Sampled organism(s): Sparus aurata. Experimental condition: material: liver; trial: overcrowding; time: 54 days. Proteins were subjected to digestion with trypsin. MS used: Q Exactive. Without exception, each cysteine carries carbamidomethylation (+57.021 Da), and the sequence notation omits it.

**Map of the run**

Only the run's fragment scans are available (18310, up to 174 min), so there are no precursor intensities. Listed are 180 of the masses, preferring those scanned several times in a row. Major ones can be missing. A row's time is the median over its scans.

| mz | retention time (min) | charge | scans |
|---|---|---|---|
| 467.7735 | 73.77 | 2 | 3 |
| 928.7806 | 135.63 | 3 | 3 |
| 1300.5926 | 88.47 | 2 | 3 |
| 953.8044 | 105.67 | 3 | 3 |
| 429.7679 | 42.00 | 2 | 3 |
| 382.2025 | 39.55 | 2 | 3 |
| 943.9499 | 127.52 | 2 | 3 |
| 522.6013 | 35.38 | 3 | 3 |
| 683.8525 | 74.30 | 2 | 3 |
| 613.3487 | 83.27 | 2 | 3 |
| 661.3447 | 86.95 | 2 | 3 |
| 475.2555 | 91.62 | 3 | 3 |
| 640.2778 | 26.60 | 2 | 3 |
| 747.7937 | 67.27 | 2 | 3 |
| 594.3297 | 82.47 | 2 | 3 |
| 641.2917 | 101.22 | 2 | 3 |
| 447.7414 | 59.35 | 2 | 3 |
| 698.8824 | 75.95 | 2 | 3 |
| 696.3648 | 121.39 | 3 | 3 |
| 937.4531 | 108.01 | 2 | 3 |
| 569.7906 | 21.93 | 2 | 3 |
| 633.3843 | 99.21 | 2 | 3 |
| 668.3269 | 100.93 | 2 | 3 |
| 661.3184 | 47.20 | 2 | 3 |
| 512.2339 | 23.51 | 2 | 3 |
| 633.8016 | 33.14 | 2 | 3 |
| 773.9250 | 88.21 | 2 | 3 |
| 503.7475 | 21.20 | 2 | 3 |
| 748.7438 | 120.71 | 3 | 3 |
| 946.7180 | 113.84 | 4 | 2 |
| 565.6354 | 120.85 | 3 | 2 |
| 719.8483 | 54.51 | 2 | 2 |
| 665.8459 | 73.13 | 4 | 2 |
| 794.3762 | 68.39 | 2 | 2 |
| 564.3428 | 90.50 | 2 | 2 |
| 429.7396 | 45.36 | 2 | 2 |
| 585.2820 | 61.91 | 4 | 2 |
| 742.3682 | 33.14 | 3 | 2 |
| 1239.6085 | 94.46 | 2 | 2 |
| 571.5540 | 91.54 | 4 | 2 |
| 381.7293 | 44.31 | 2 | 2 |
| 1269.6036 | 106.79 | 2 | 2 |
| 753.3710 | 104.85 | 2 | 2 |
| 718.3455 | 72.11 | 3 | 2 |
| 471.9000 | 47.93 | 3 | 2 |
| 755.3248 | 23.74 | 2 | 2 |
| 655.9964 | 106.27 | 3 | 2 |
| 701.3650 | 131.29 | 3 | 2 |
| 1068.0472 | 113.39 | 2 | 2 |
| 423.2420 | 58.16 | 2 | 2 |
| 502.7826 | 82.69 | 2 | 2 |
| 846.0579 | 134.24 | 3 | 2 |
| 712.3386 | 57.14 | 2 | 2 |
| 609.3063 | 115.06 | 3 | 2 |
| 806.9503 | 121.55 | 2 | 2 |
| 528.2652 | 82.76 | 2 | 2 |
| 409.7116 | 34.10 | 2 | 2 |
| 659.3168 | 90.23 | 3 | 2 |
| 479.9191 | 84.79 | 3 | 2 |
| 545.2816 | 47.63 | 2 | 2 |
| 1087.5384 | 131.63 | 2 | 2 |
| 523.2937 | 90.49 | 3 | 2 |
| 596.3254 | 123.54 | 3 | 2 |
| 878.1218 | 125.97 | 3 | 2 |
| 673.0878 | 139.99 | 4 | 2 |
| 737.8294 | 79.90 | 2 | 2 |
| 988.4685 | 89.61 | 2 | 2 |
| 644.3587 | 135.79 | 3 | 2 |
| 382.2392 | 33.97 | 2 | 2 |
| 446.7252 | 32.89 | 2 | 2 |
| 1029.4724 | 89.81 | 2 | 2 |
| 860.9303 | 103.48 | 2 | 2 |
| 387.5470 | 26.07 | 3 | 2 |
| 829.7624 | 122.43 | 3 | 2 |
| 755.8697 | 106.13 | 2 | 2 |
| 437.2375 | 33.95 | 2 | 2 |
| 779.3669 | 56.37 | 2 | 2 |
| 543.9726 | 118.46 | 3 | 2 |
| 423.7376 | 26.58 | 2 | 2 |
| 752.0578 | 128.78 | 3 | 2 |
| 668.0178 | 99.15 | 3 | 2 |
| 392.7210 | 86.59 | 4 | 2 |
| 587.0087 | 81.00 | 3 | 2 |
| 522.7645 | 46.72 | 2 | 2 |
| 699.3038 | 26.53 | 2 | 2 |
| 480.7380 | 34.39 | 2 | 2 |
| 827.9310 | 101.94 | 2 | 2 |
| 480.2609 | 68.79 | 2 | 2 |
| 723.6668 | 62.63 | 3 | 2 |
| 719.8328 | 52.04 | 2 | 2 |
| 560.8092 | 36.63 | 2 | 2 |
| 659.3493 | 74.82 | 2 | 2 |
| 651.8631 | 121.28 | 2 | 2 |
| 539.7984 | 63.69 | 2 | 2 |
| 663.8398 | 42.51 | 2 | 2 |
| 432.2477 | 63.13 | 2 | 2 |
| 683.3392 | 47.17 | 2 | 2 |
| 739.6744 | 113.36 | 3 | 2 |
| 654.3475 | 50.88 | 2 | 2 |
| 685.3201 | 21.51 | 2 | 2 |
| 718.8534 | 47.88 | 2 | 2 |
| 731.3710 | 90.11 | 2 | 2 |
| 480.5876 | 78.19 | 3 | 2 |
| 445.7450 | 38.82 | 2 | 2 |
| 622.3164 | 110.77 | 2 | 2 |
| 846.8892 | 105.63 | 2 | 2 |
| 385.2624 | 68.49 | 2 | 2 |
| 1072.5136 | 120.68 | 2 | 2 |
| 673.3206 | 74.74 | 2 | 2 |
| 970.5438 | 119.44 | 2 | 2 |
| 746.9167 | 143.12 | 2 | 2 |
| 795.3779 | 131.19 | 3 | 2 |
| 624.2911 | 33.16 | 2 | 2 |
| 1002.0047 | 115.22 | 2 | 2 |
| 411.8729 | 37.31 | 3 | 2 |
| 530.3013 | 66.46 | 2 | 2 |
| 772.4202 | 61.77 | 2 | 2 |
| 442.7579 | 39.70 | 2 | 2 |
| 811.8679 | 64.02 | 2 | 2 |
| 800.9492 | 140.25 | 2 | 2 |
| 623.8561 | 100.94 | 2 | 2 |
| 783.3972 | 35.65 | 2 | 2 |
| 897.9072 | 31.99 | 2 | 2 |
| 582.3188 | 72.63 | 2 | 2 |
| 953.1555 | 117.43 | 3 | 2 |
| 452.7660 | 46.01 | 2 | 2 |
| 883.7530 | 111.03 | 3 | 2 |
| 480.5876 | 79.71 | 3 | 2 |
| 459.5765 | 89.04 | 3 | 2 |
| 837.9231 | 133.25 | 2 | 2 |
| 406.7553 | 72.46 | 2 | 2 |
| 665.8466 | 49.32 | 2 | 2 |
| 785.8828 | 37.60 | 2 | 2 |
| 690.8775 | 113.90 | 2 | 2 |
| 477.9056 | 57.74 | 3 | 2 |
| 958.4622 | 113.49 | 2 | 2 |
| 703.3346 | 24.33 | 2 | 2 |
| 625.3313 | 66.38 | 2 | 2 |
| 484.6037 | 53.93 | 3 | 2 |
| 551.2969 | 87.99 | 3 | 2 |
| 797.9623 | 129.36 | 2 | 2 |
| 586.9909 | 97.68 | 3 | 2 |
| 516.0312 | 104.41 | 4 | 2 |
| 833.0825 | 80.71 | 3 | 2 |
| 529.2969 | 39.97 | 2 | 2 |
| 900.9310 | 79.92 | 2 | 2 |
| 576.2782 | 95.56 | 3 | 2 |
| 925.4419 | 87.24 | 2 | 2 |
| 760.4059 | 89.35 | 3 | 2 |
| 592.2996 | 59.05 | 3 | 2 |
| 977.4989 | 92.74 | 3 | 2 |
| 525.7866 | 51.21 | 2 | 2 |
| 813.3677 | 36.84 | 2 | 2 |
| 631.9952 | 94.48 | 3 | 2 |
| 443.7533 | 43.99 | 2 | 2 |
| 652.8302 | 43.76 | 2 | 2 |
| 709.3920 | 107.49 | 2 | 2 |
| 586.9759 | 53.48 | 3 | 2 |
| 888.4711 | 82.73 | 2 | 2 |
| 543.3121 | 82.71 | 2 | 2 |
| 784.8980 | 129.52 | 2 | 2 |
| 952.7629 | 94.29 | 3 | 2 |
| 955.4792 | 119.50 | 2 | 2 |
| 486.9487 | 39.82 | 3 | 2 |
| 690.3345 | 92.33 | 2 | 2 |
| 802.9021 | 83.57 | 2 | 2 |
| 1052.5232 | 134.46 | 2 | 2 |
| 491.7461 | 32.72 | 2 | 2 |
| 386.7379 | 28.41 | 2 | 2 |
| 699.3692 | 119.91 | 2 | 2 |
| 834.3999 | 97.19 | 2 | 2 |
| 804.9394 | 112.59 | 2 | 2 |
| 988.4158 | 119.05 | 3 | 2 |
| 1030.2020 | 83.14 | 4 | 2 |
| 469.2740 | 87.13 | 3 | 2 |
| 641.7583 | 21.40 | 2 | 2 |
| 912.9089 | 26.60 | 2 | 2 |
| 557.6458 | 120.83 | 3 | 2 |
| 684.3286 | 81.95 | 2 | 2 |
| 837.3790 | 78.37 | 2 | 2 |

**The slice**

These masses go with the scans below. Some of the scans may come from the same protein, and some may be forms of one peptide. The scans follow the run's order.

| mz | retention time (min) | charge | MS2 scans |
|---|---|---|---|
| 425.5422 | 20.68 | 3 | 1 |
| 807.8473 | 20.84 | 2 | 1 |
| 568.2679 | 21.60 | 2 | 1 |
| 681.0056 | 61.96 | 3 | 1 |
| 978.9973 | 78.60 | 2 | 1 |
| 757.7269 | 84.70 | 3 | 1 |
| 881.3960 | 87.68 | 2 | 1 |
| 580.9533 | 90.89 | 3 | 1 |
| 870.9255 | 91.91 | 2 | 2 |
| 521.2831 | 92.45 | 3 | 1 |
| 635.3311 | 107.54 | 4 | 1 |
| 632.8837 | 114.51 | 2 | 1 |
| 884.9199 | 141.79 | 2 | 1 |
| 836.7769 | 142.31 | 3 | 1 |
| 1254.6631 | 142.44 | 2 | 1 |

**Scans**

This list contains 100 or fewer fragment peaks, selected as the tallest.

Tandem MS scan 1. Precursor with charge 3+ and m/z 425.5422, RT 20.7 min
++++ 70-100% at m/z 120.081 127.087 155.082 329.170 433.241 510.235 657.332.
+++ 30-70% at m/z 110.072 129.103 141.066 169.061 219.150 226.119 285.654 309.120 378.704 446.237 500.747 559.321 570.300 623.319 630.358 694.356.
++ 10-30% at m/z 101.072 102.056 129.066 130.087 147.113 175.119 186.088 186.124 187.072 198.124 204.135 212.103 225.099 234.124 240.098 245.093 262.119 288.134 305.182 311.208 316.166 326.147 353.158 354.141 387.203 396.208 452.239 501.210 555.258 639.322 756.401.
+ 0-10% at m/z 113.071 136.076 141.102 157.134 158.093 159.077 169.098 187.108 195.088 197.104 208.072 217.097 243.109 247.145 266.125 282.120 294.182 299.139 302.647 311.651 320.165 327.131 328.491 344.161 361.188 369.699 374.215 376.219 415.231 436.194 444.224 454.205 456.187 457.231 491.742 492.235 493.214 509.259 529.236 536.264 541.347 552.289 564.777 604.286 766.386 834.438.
Peaks accounted for: 147.113 y1; 204.135 y2; 305.182 y3; 376.219 y4; 433.241 y5; 570.300 y6; 285.654 y6²⁺; 657.332 y7; 329.170 y7²⁺; 756.401 y8; 378.704 y8²⁺; 452.239 y9²⁺; 509.259 y10²⁺; 187.072 b2; 129.103 y1-H2O; 130.087 y1-NH3; 186.124 y2-H2O; 187.108 y2-NH3; 415.231 y5-H2O; 552.289 y6-H2O; 639.322 y7-H2O; 320.165 y7-H2O²⁺; 369.699 y8-H2O²⁺; 500.747 y10-NH3²⁺; 536.264 y11-NH3²⁺; 564.777 y12-NH3²⁺; 169.061 b2-H2O; 240.098 b3-H2O; 354.141 b4-H2O; 501.210 b5-H2O; 102.056 a1; 159.077 a2; 101.072 internal GA-CO; 129.066 internal GA; 158.093 internal AN-CO; 186.088 internal AN; 195.088 internal HG; 197.104 internal SH-CO; 219.150 internal FV-CO; 225.099 internal SH; 234.124 internal NF-CO; 243.109 internal GAN; 247.145 internal FV; 262.119 internal NF; 266.125 internal HGA; 282.120 internal SHG; 353.158 internal SHGA; 361.188 internal NFV; 110.072 imm(H); 120.081 imm(F)
Sequences that fit:
* EGANFVSHGATGK [near certain]
Likely also present: GPAISM[Oxidation]TR [z=2] - 155.082 b2; 175.119 y1; 226.119 b3; 510.235 y4; 623.319 y5; 694.356 y6

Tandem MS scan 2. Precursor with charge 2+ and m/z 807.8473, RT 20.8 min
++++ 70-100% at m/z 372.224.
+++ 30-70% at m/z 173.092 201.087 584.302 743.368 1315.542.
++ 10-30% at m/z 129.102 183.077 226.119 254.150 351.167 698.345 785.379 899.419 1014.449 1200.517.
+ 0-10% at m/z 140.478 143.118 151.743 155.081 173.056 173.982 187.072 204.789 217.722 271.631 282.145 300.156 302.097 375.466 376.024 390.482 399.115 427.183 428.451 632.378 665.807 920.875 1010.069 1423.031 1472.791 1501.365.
Peaks accounted for: 372.224 y3; 584.302 y5; 698.345 y6; 785.379 y7; 899.419 y8; 1014.449 y9; 1200.517 y11; 1315.542 y12; 201.087 b2; 300.156 b3; 129.102 y1-H2O; 183.077 b2-H2O; 282.145 b3-H2O; 173.092 a2; 173.056 internal DG; 187.072 internal GE; 226.119 internal PQ; 302.097 internal DGE
Sequences that fit:
* EAVDGEDNSNPDPQK [near certain]

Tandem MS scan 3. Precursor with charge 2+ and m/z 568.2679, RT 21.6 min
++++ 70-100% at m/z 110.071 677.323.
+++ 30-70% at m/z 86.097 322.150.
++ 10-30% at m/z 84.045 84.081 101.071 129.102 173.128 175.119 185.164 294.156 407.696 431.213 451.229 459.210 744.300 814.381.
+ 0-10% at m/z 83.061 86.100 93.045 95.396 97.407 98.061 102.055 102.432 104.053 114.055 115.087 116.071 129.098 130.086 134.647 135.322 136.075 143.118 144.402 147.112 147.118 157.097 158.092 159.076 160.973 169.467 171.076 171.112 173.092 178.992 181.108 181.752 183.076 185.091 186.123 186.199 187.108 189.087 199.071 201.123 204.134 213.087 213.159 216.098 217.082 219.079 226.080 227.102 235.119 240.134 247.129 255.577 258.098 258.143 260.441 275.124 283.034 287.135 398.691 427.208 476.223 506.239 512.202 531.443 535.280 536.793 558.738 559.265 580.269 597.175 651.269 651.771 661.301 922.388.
Peaks accounted for: 175.119 y1; 451.229 y3; 580.269 y4; 677.323 y5; 814.381 y6; 407.696 y6²⁺; 476.223 y7²⁺; 114.055 b1; 185.091 b2; 322.150 b3; 459.210 b4; 158.092 y1-NH3; 287.135 y2-NH3; 398.691 y6-H2O²⁺; 157.097 a2; 294.156 a3; 431.213 a4; 559.265 precursor-H2O²⁺; 227.102 internal PE; 235.119 internal HP; 247.129 internal HH-CO; 275.124 internal HH; 84.045 imm(E-H2O); 102.055 imm(E); 110.071 imm(H)
Sequences that fit:
* [Acetyl]-AAHHPEFER [near certain]

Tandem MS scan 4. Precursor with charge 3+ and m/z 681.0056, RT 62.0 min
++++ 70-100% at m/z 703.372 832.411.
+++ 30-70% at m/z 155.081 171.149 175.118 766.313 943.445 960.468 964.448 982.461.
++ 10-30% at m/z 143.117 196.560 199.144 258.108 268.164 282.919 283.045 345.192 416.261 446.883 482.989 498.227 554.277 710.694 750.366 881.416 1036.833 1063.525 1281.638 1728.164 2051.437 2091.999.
Peaks accounted for: 175.118 y1; 416.261 y3; 703.372 y6; 832.411 y7; 960.468 y8; 199.144 b2; 881.416 b8; 982.461 b9; 943.445 y8-NH3; 964.448 b9-H2O; 1063.525 b10-H2O; 171.149 a2; 258.108 internal QE
Sequences that fit:
* VVLGEHDMTVQEGTEQIR [near certain]

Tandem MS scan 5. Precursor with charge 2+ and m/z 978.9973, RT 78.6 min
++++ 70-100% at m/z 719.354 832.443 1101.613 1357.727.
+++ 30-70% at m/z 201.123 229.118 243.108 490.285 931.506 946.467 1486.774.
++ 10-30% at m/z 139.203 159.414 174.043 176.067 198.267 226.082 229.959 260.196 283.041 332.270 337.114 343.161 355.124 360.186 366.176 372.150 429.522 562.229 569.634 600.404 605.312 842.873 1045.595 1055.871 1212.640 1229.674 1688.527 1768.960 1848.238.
Peaks accounted for: 260.196 y2; 490.285 y4; 605.312 y5; 719.354 y6; 832.443 y7; 931.506 y8; 1101.613 y10; 1229.674 y11; 1357.727 y13; 1486.774 y14; 229.118 b2; 343.161 b3; 1212.640 y11-NH3; 201.123 a2; 243.108 internal NQ; 372.150 internal ENQ
Sequences that fit:
* VENQEGAQGLVINDTELK [near certain]

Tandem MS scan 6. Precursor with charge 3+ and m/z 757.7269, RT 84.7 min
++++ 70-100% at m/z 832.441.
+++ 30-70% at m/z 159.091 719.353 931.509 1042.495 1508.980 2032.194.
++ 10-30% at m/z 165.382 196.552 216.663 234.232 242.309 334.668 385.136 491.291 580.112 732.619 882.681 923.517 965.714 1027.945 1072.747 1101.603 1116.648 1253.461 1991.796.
Against scan 5, this peptide measures about 314.18 Da heavier. Recurring here: scan 5's y6, y7 and y8.
Peaks accounted for: 719.353 y6; 832.441 y7; 931.509 y8; 1042.495 b9; 159.091 imm(W)
Sequences that fit:
* WKVENQEGAQGLVINDTELK [very likely]

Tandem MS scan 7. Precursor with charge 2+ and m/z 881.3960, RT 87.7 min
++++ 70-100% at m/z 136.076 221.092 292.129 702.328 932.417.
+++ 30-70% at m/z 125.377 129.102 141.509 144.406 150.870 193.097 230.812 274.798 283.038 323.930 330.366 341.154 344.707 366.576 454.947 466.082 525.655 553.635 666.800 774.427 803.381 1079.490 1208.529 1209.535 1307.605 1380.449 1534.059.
Peaks accounted for: 702.328 y6; 803.381 y7; 932.417 y8; 1079.490 y9; 1208.529 y10; 1307.605 y11; 221.092 b2; 292.129 b3; 129.102 y1-H2O; 193.097 a2; 136.076 imm(Y); 1209.535 y10+i
Sequences that fit:
* GYAYVEFETPEEAEK [near certain]

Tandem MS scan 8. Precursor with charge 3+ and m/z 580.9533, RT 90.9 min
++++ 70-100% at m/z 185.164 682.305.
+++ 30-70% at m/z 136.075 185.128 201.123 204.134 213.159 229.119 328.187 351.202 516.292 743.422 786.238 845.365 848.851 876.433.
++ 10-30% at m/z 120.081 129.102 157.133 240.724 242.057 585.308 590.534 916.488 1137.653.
Peaks accounted for: 204.134 y2; 351.202 y3; 682.305 y6; 845.365 y7; 213.159 b2; 328.187 b3; 129.102 y1-H2O; 185.164 a2; 157.133 internal LA-CO; 185.128 internal LA; 201.123 internal DL-CO; 229.119 internal DL; 120.081 imm(F); 136.075 imm(Y)
Sequences that fit:
* LVDLAAGQQYSEDFGK [very likely]

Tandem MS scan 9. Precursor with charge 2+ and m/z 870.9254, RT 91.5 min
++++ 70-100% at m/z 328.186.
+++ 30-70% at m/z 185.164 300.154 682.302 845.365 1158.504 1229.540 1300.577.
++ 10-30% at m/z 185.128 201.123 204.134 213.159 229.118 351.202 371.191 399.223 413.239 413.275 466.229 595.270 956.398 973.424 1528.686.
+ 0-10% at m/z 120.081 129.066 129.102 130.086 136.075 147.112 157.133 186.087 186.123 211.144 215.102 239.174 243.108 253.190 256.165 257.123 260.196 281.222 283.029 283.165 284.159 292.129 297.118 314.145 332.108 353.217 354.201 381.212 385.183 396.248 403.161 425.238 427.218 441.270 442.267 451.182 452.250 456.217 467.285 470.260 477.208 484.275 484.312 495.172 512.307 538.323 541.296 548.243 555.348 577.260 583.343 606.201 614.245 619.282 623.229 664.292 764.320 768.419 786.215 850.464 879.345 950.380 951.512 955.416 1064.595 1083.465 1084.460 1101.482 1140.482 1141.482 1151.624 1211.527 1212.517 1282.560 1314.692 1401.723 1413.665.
The same neutral mass as scan 8, at another charge. The peaks in common include scan 8's b2, b3, y2, y3, y6 and y7.
Peaks accounted for: 147.112 y1; 204.134 y2; 351.202 y3; 466.229 y4; 595.270 y5; 682.302 y6; 845.365 y7; 973.424 y8; 1101.482 y9; 1158.504 y10; 1229.540 y11; 1300.577 y12; 1413.665 y13; 1528.686 y14; 213.159 b2; 328.186 b3; 441.270 b4; 512.307 b5; 583.343 b6; 768.419 b8; 129.102 y1-H2O; 130.086 y1-NH3; 186.123 y2-H2O; 577.260 y5-H2O; 664.292 y6-H2O; 955.416 y8-H2O; 956.398 y8-NH3; 1083.465 y9-H2O; 1084.460 y9-NH3; 1140.482 y10-H2O; 1141.482 y10-NH3; 1211.527 y11-H2O; 1212.517 y11-NH3; 1282.560 y12-H2O; 185.164 a2; 413.275 a4; 484.312 a5; 555.348 a6; 129.066 internal AG; 157.133 internal LA-CO; 185.128 internal LA; 186.087 internal GQ; 201.123 internal DL-CO; 215.102 internal VD; 229.118 internal DL; 256.165 internal LAA; 257.123 internal QQ; 292.129 internal QY; 300.154 internal DLA; 314.145 internal GQQ; 332.108 internal SED; 371.191 internal DLAA; 385.183 internal AGQQ; 399.223 internal VDLA; 477.208 internal GQQY; 495.172 internal YSED; 120.081 imm(F); 136.075 imm(Y)
Sequences that fit:
* LVDLAAGQQYSEDFGK [near certain]

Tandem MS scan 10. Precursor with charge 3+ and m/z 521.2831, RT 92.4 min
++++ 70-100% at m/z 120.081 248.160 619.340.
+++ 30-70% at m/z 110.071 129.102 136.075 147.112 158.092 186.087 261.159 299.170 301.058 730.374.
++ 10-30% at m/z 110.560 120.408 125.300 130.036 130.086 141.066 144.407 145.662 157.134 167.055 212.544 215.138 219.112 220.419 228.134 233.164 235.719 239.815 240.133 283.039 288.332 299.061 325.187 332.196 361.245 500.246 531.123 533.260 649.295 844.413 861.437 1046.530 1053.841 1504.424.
Peaks accounted for: 147.112 y1; 248.160 y2; 361.245 y3; 619.340 y6; 861.437 y8; 186.087 b2; 299.170 b3; 129.102 y1-H2O; 130.086 y1-NH3; 730.374 y7-NH3; 844.413 y8-NH3; 500.246 b5-NH3; 158.092 a2; 215.138 internal IT; 219.112 internal FA; 228.134 internal IN; 233.164 internal LF-CO; 261.159 internal LF; 332.196 internal ALF; 120.081 imm(F)
Sequences that fit:
* NALFAAINQGSNITK [near certain]

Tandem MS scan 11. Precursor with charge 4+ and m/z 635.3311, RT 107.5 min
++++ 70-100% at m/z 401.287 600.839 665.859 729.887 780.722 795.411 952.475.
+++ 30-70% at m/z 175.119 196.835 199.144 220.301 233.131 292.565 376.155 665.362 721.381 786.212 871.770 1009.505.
Peaks accounted for: 175.119 y1; 401.287 y3; 600.839 y10²⁺; 665.362 y11²⁺; 952.475 y16²⁺; 780.722 y20³⁺; 199.144 b2; 665.859 y11²⁺+i
Sequences that fit:
* VVLGEHDMTVQEGTEQIRDILR [very likely]

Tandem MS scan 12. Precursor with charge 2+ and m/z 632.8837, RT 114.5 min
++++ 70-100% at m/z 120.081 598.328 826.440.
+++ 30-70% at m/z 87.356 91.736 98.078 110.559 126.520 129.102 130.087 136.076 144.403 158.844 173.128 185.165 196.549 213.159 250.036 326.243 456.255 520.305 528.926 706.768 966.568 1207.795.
Peaks accounted for: 456.255 y4; 598.328 y6; 826.440 y8; 213.159 b2; 326.243 b3; 185.165 a2
Sequences that fit:
* VLLLDLAAPSPR [very likely]

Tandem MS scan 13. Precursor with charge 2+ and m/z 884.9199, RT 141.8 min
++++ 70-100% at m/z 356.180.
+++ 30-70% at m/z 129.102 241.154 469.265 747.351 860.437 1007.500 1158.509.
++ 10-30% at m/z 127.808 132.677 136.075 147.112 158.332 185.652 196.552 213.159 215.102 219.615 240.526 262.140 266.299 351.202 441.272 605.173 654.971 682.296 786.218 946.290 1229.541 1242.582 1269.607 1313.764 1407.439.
Compared with scan 8, this peptide measures about 27.99 Da heavier. Recurring here: that scan's y3 and y6. Shifted by that mass: that scan's b3 to 356.180.
Peaks accounted for: 147.112 y1; 351.202 y3; 682.296 y6; 1158.509 y10; 1229.541 y11; 241.154 b2; 356.180 b3; 469.265 b4; 129.102 y1-H2O; 213.159 a2; 441.272 a4; 215.102 internal VD; 136.075 imm(Y)
Sequences that fit:
* [Formyl]-LVDLAAGQQYSEDFGK [very likely]

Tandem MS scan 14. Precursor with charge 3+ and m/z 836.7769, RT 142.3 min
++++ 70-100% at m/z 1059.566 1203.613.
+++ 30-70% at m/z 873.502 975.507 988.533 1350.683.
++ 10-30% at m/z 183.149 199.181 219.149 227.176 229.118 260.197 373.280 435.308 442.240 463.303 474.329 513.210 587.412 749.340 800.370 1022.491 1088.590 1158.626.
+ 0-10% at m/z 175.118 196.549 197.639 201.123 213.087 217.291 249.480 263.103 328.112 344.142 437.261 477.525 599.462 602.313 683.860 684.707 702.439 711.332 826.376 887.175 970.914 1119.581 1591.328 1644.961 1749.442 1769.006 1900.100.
Peaks accounted for: 260.197 y2; 373.280 y3; 474.329 y4; 587.412 y5; 702.439 y6; 873.502 y8; 988.533 y9; 1059.566 y10; 1158.626 y11; 227.176 b2; 463.303 b4; 975.507 b8; 1088.590 b9; 1203.613 b10; 602.313 b10²⁺; 1350.683 b11; 199.181 a2; 435.308 a4; 201.123 internal DI-CO; 229.118 internal DI; 263.103 internal DF; 344.142 internal DID; 513.210 internal PNWD
Sequences that fit:
* IIVHPNWDIDFVADGNDLTLLK [near certain]

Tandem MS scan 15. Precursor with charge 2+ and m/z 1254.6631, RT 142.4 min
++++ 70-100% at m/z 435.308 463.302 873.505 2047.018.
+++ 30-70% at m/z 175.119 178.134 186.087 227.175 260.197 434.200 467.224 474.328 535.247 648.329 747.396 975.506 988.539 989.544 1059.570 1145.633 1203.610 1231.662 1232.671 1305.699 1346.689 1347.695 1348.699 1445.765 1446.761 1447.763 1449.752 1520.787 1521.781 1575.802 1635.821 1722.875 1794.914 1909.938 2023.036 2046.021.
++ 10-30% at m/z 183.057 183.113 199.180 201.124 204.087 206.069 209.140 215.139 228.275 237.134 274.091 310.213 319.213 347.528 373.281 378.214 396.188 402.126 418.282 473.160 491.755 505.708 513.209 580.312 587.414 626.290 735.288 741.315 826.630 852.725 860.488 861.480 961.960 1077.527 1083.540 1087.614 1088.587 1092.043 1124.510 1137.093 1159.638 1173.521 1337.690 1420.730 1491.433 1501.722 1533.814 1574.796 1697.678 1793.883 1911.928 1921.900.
The same neutral mass as scan 14, at another charge and at about the same time. Shared peaks include scan 14's b10, y2, y3, y4, y5, y8, y9 and y10.
Peaks accounted for: 260.197 y2; 373.281 y3; 474.328 y4; 587.414 y5; 873.505 y8; 988.539 y9; 1059.570 y10; 1305.699 y12; 1420.730 y13; 1533.814 y14; 2046.021 y18; 1092.043 y19²⁺; 227.175 b2; 463.302 b4; 975.506 b8; 1088.587 b9; 1203.610 b10; 1449.752 b12; 1520.787 b13; 1635.821 b14; 1921.900 b17; 199.180 a2; 435.308 a4; 402.126 internal DGND; 513.209 internal PNWD; 626.290 internal PNWDI; 741.315 internal PNWDID; 989.544 y9+i; 1521.781 b13+i; 2047.018 y18+i
Sequences that fit:
* IIVHPNWDIDFVADGNDLTLLK [near certain]
Likely also present: EVGQALDAFEVDSGVGAIVITGSDR [z=2] - 175.119 y1; 434.200 y4; 535.247 y5; 648.329 y6; 747.396 y7; 860.488 y8; 1087.614 y11; 1231.662 y13; 1346.689 y14; 1445.765 y15; 1574.796 y16

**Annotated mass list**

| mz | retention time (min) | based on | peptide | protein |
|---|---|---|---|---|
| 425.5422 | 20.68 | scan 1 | EGANFVSHGATGK | ASS1 |
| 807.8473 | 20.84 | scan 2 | EAVDGEDNSNPDPQK | Nucleolin-like (A0A671XDQ5) |
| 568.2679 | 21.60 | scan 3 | [Acetyl]-AAHHPEFER | GSN |
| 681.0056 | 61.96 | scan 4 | VVLGEHDMTVQEGTEQIR | Proproteinase E-like (A0A671WFH4) |
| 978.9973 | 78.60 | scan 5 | VENQEGAQGLVINDTELK | CAP1 |
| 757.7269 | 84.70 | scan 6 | WKVENQEGAQGLVINDTELK | CAP1 |
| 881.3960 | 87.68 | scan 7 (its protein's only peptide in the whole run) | GYAYVEFETPEEAEK | RRM domain-containing protein (A0A671YBX9) (rests on one peptide) |
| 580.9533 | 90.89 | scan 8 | LVDLAAGQQYSEDFGK | gstt1a |
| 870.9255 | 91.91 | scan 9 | LVDLAAGQQYSEDFGK | gstt1a |
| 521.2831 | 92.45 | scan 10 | NALFAAINQGSNITK | CAP1 |
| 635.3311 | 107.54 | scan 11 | VVLGEHDMTVQEGTEQIRDILR | Proproteinase E-like (A0A671WFH4) |
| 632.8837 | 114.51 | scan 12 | VLLLDLAAPSPR | TXNRD1 |
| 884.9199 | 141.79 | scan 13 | [Formyl]-LVDLAAGQQYSEDFGK | gstt1a |
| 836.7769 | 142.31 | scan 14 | IIVHPNWDIDFVADGNDLTLLK | Proproteinase E-like (A0A671WFH4) |
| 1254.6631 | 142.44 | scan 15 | IIVHPNWDIDFVADGNDLTLLK | Proproteinase E-like (A0A671WFH4) |

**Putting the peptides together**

- Scans 4, 11, 14 and 15: 3 peptides of Proproteinase E-like (LOC115590847, A0A671WFH4). These scans cover residues 85-128 of its 273 residues.
- Scans 5, 6 and 10: 3 peptides of Adenylyl cyclase-associated protein (CAP1, A0A671U7N5). These scans cover residues 258-272 and 331-350 of its 477 residues.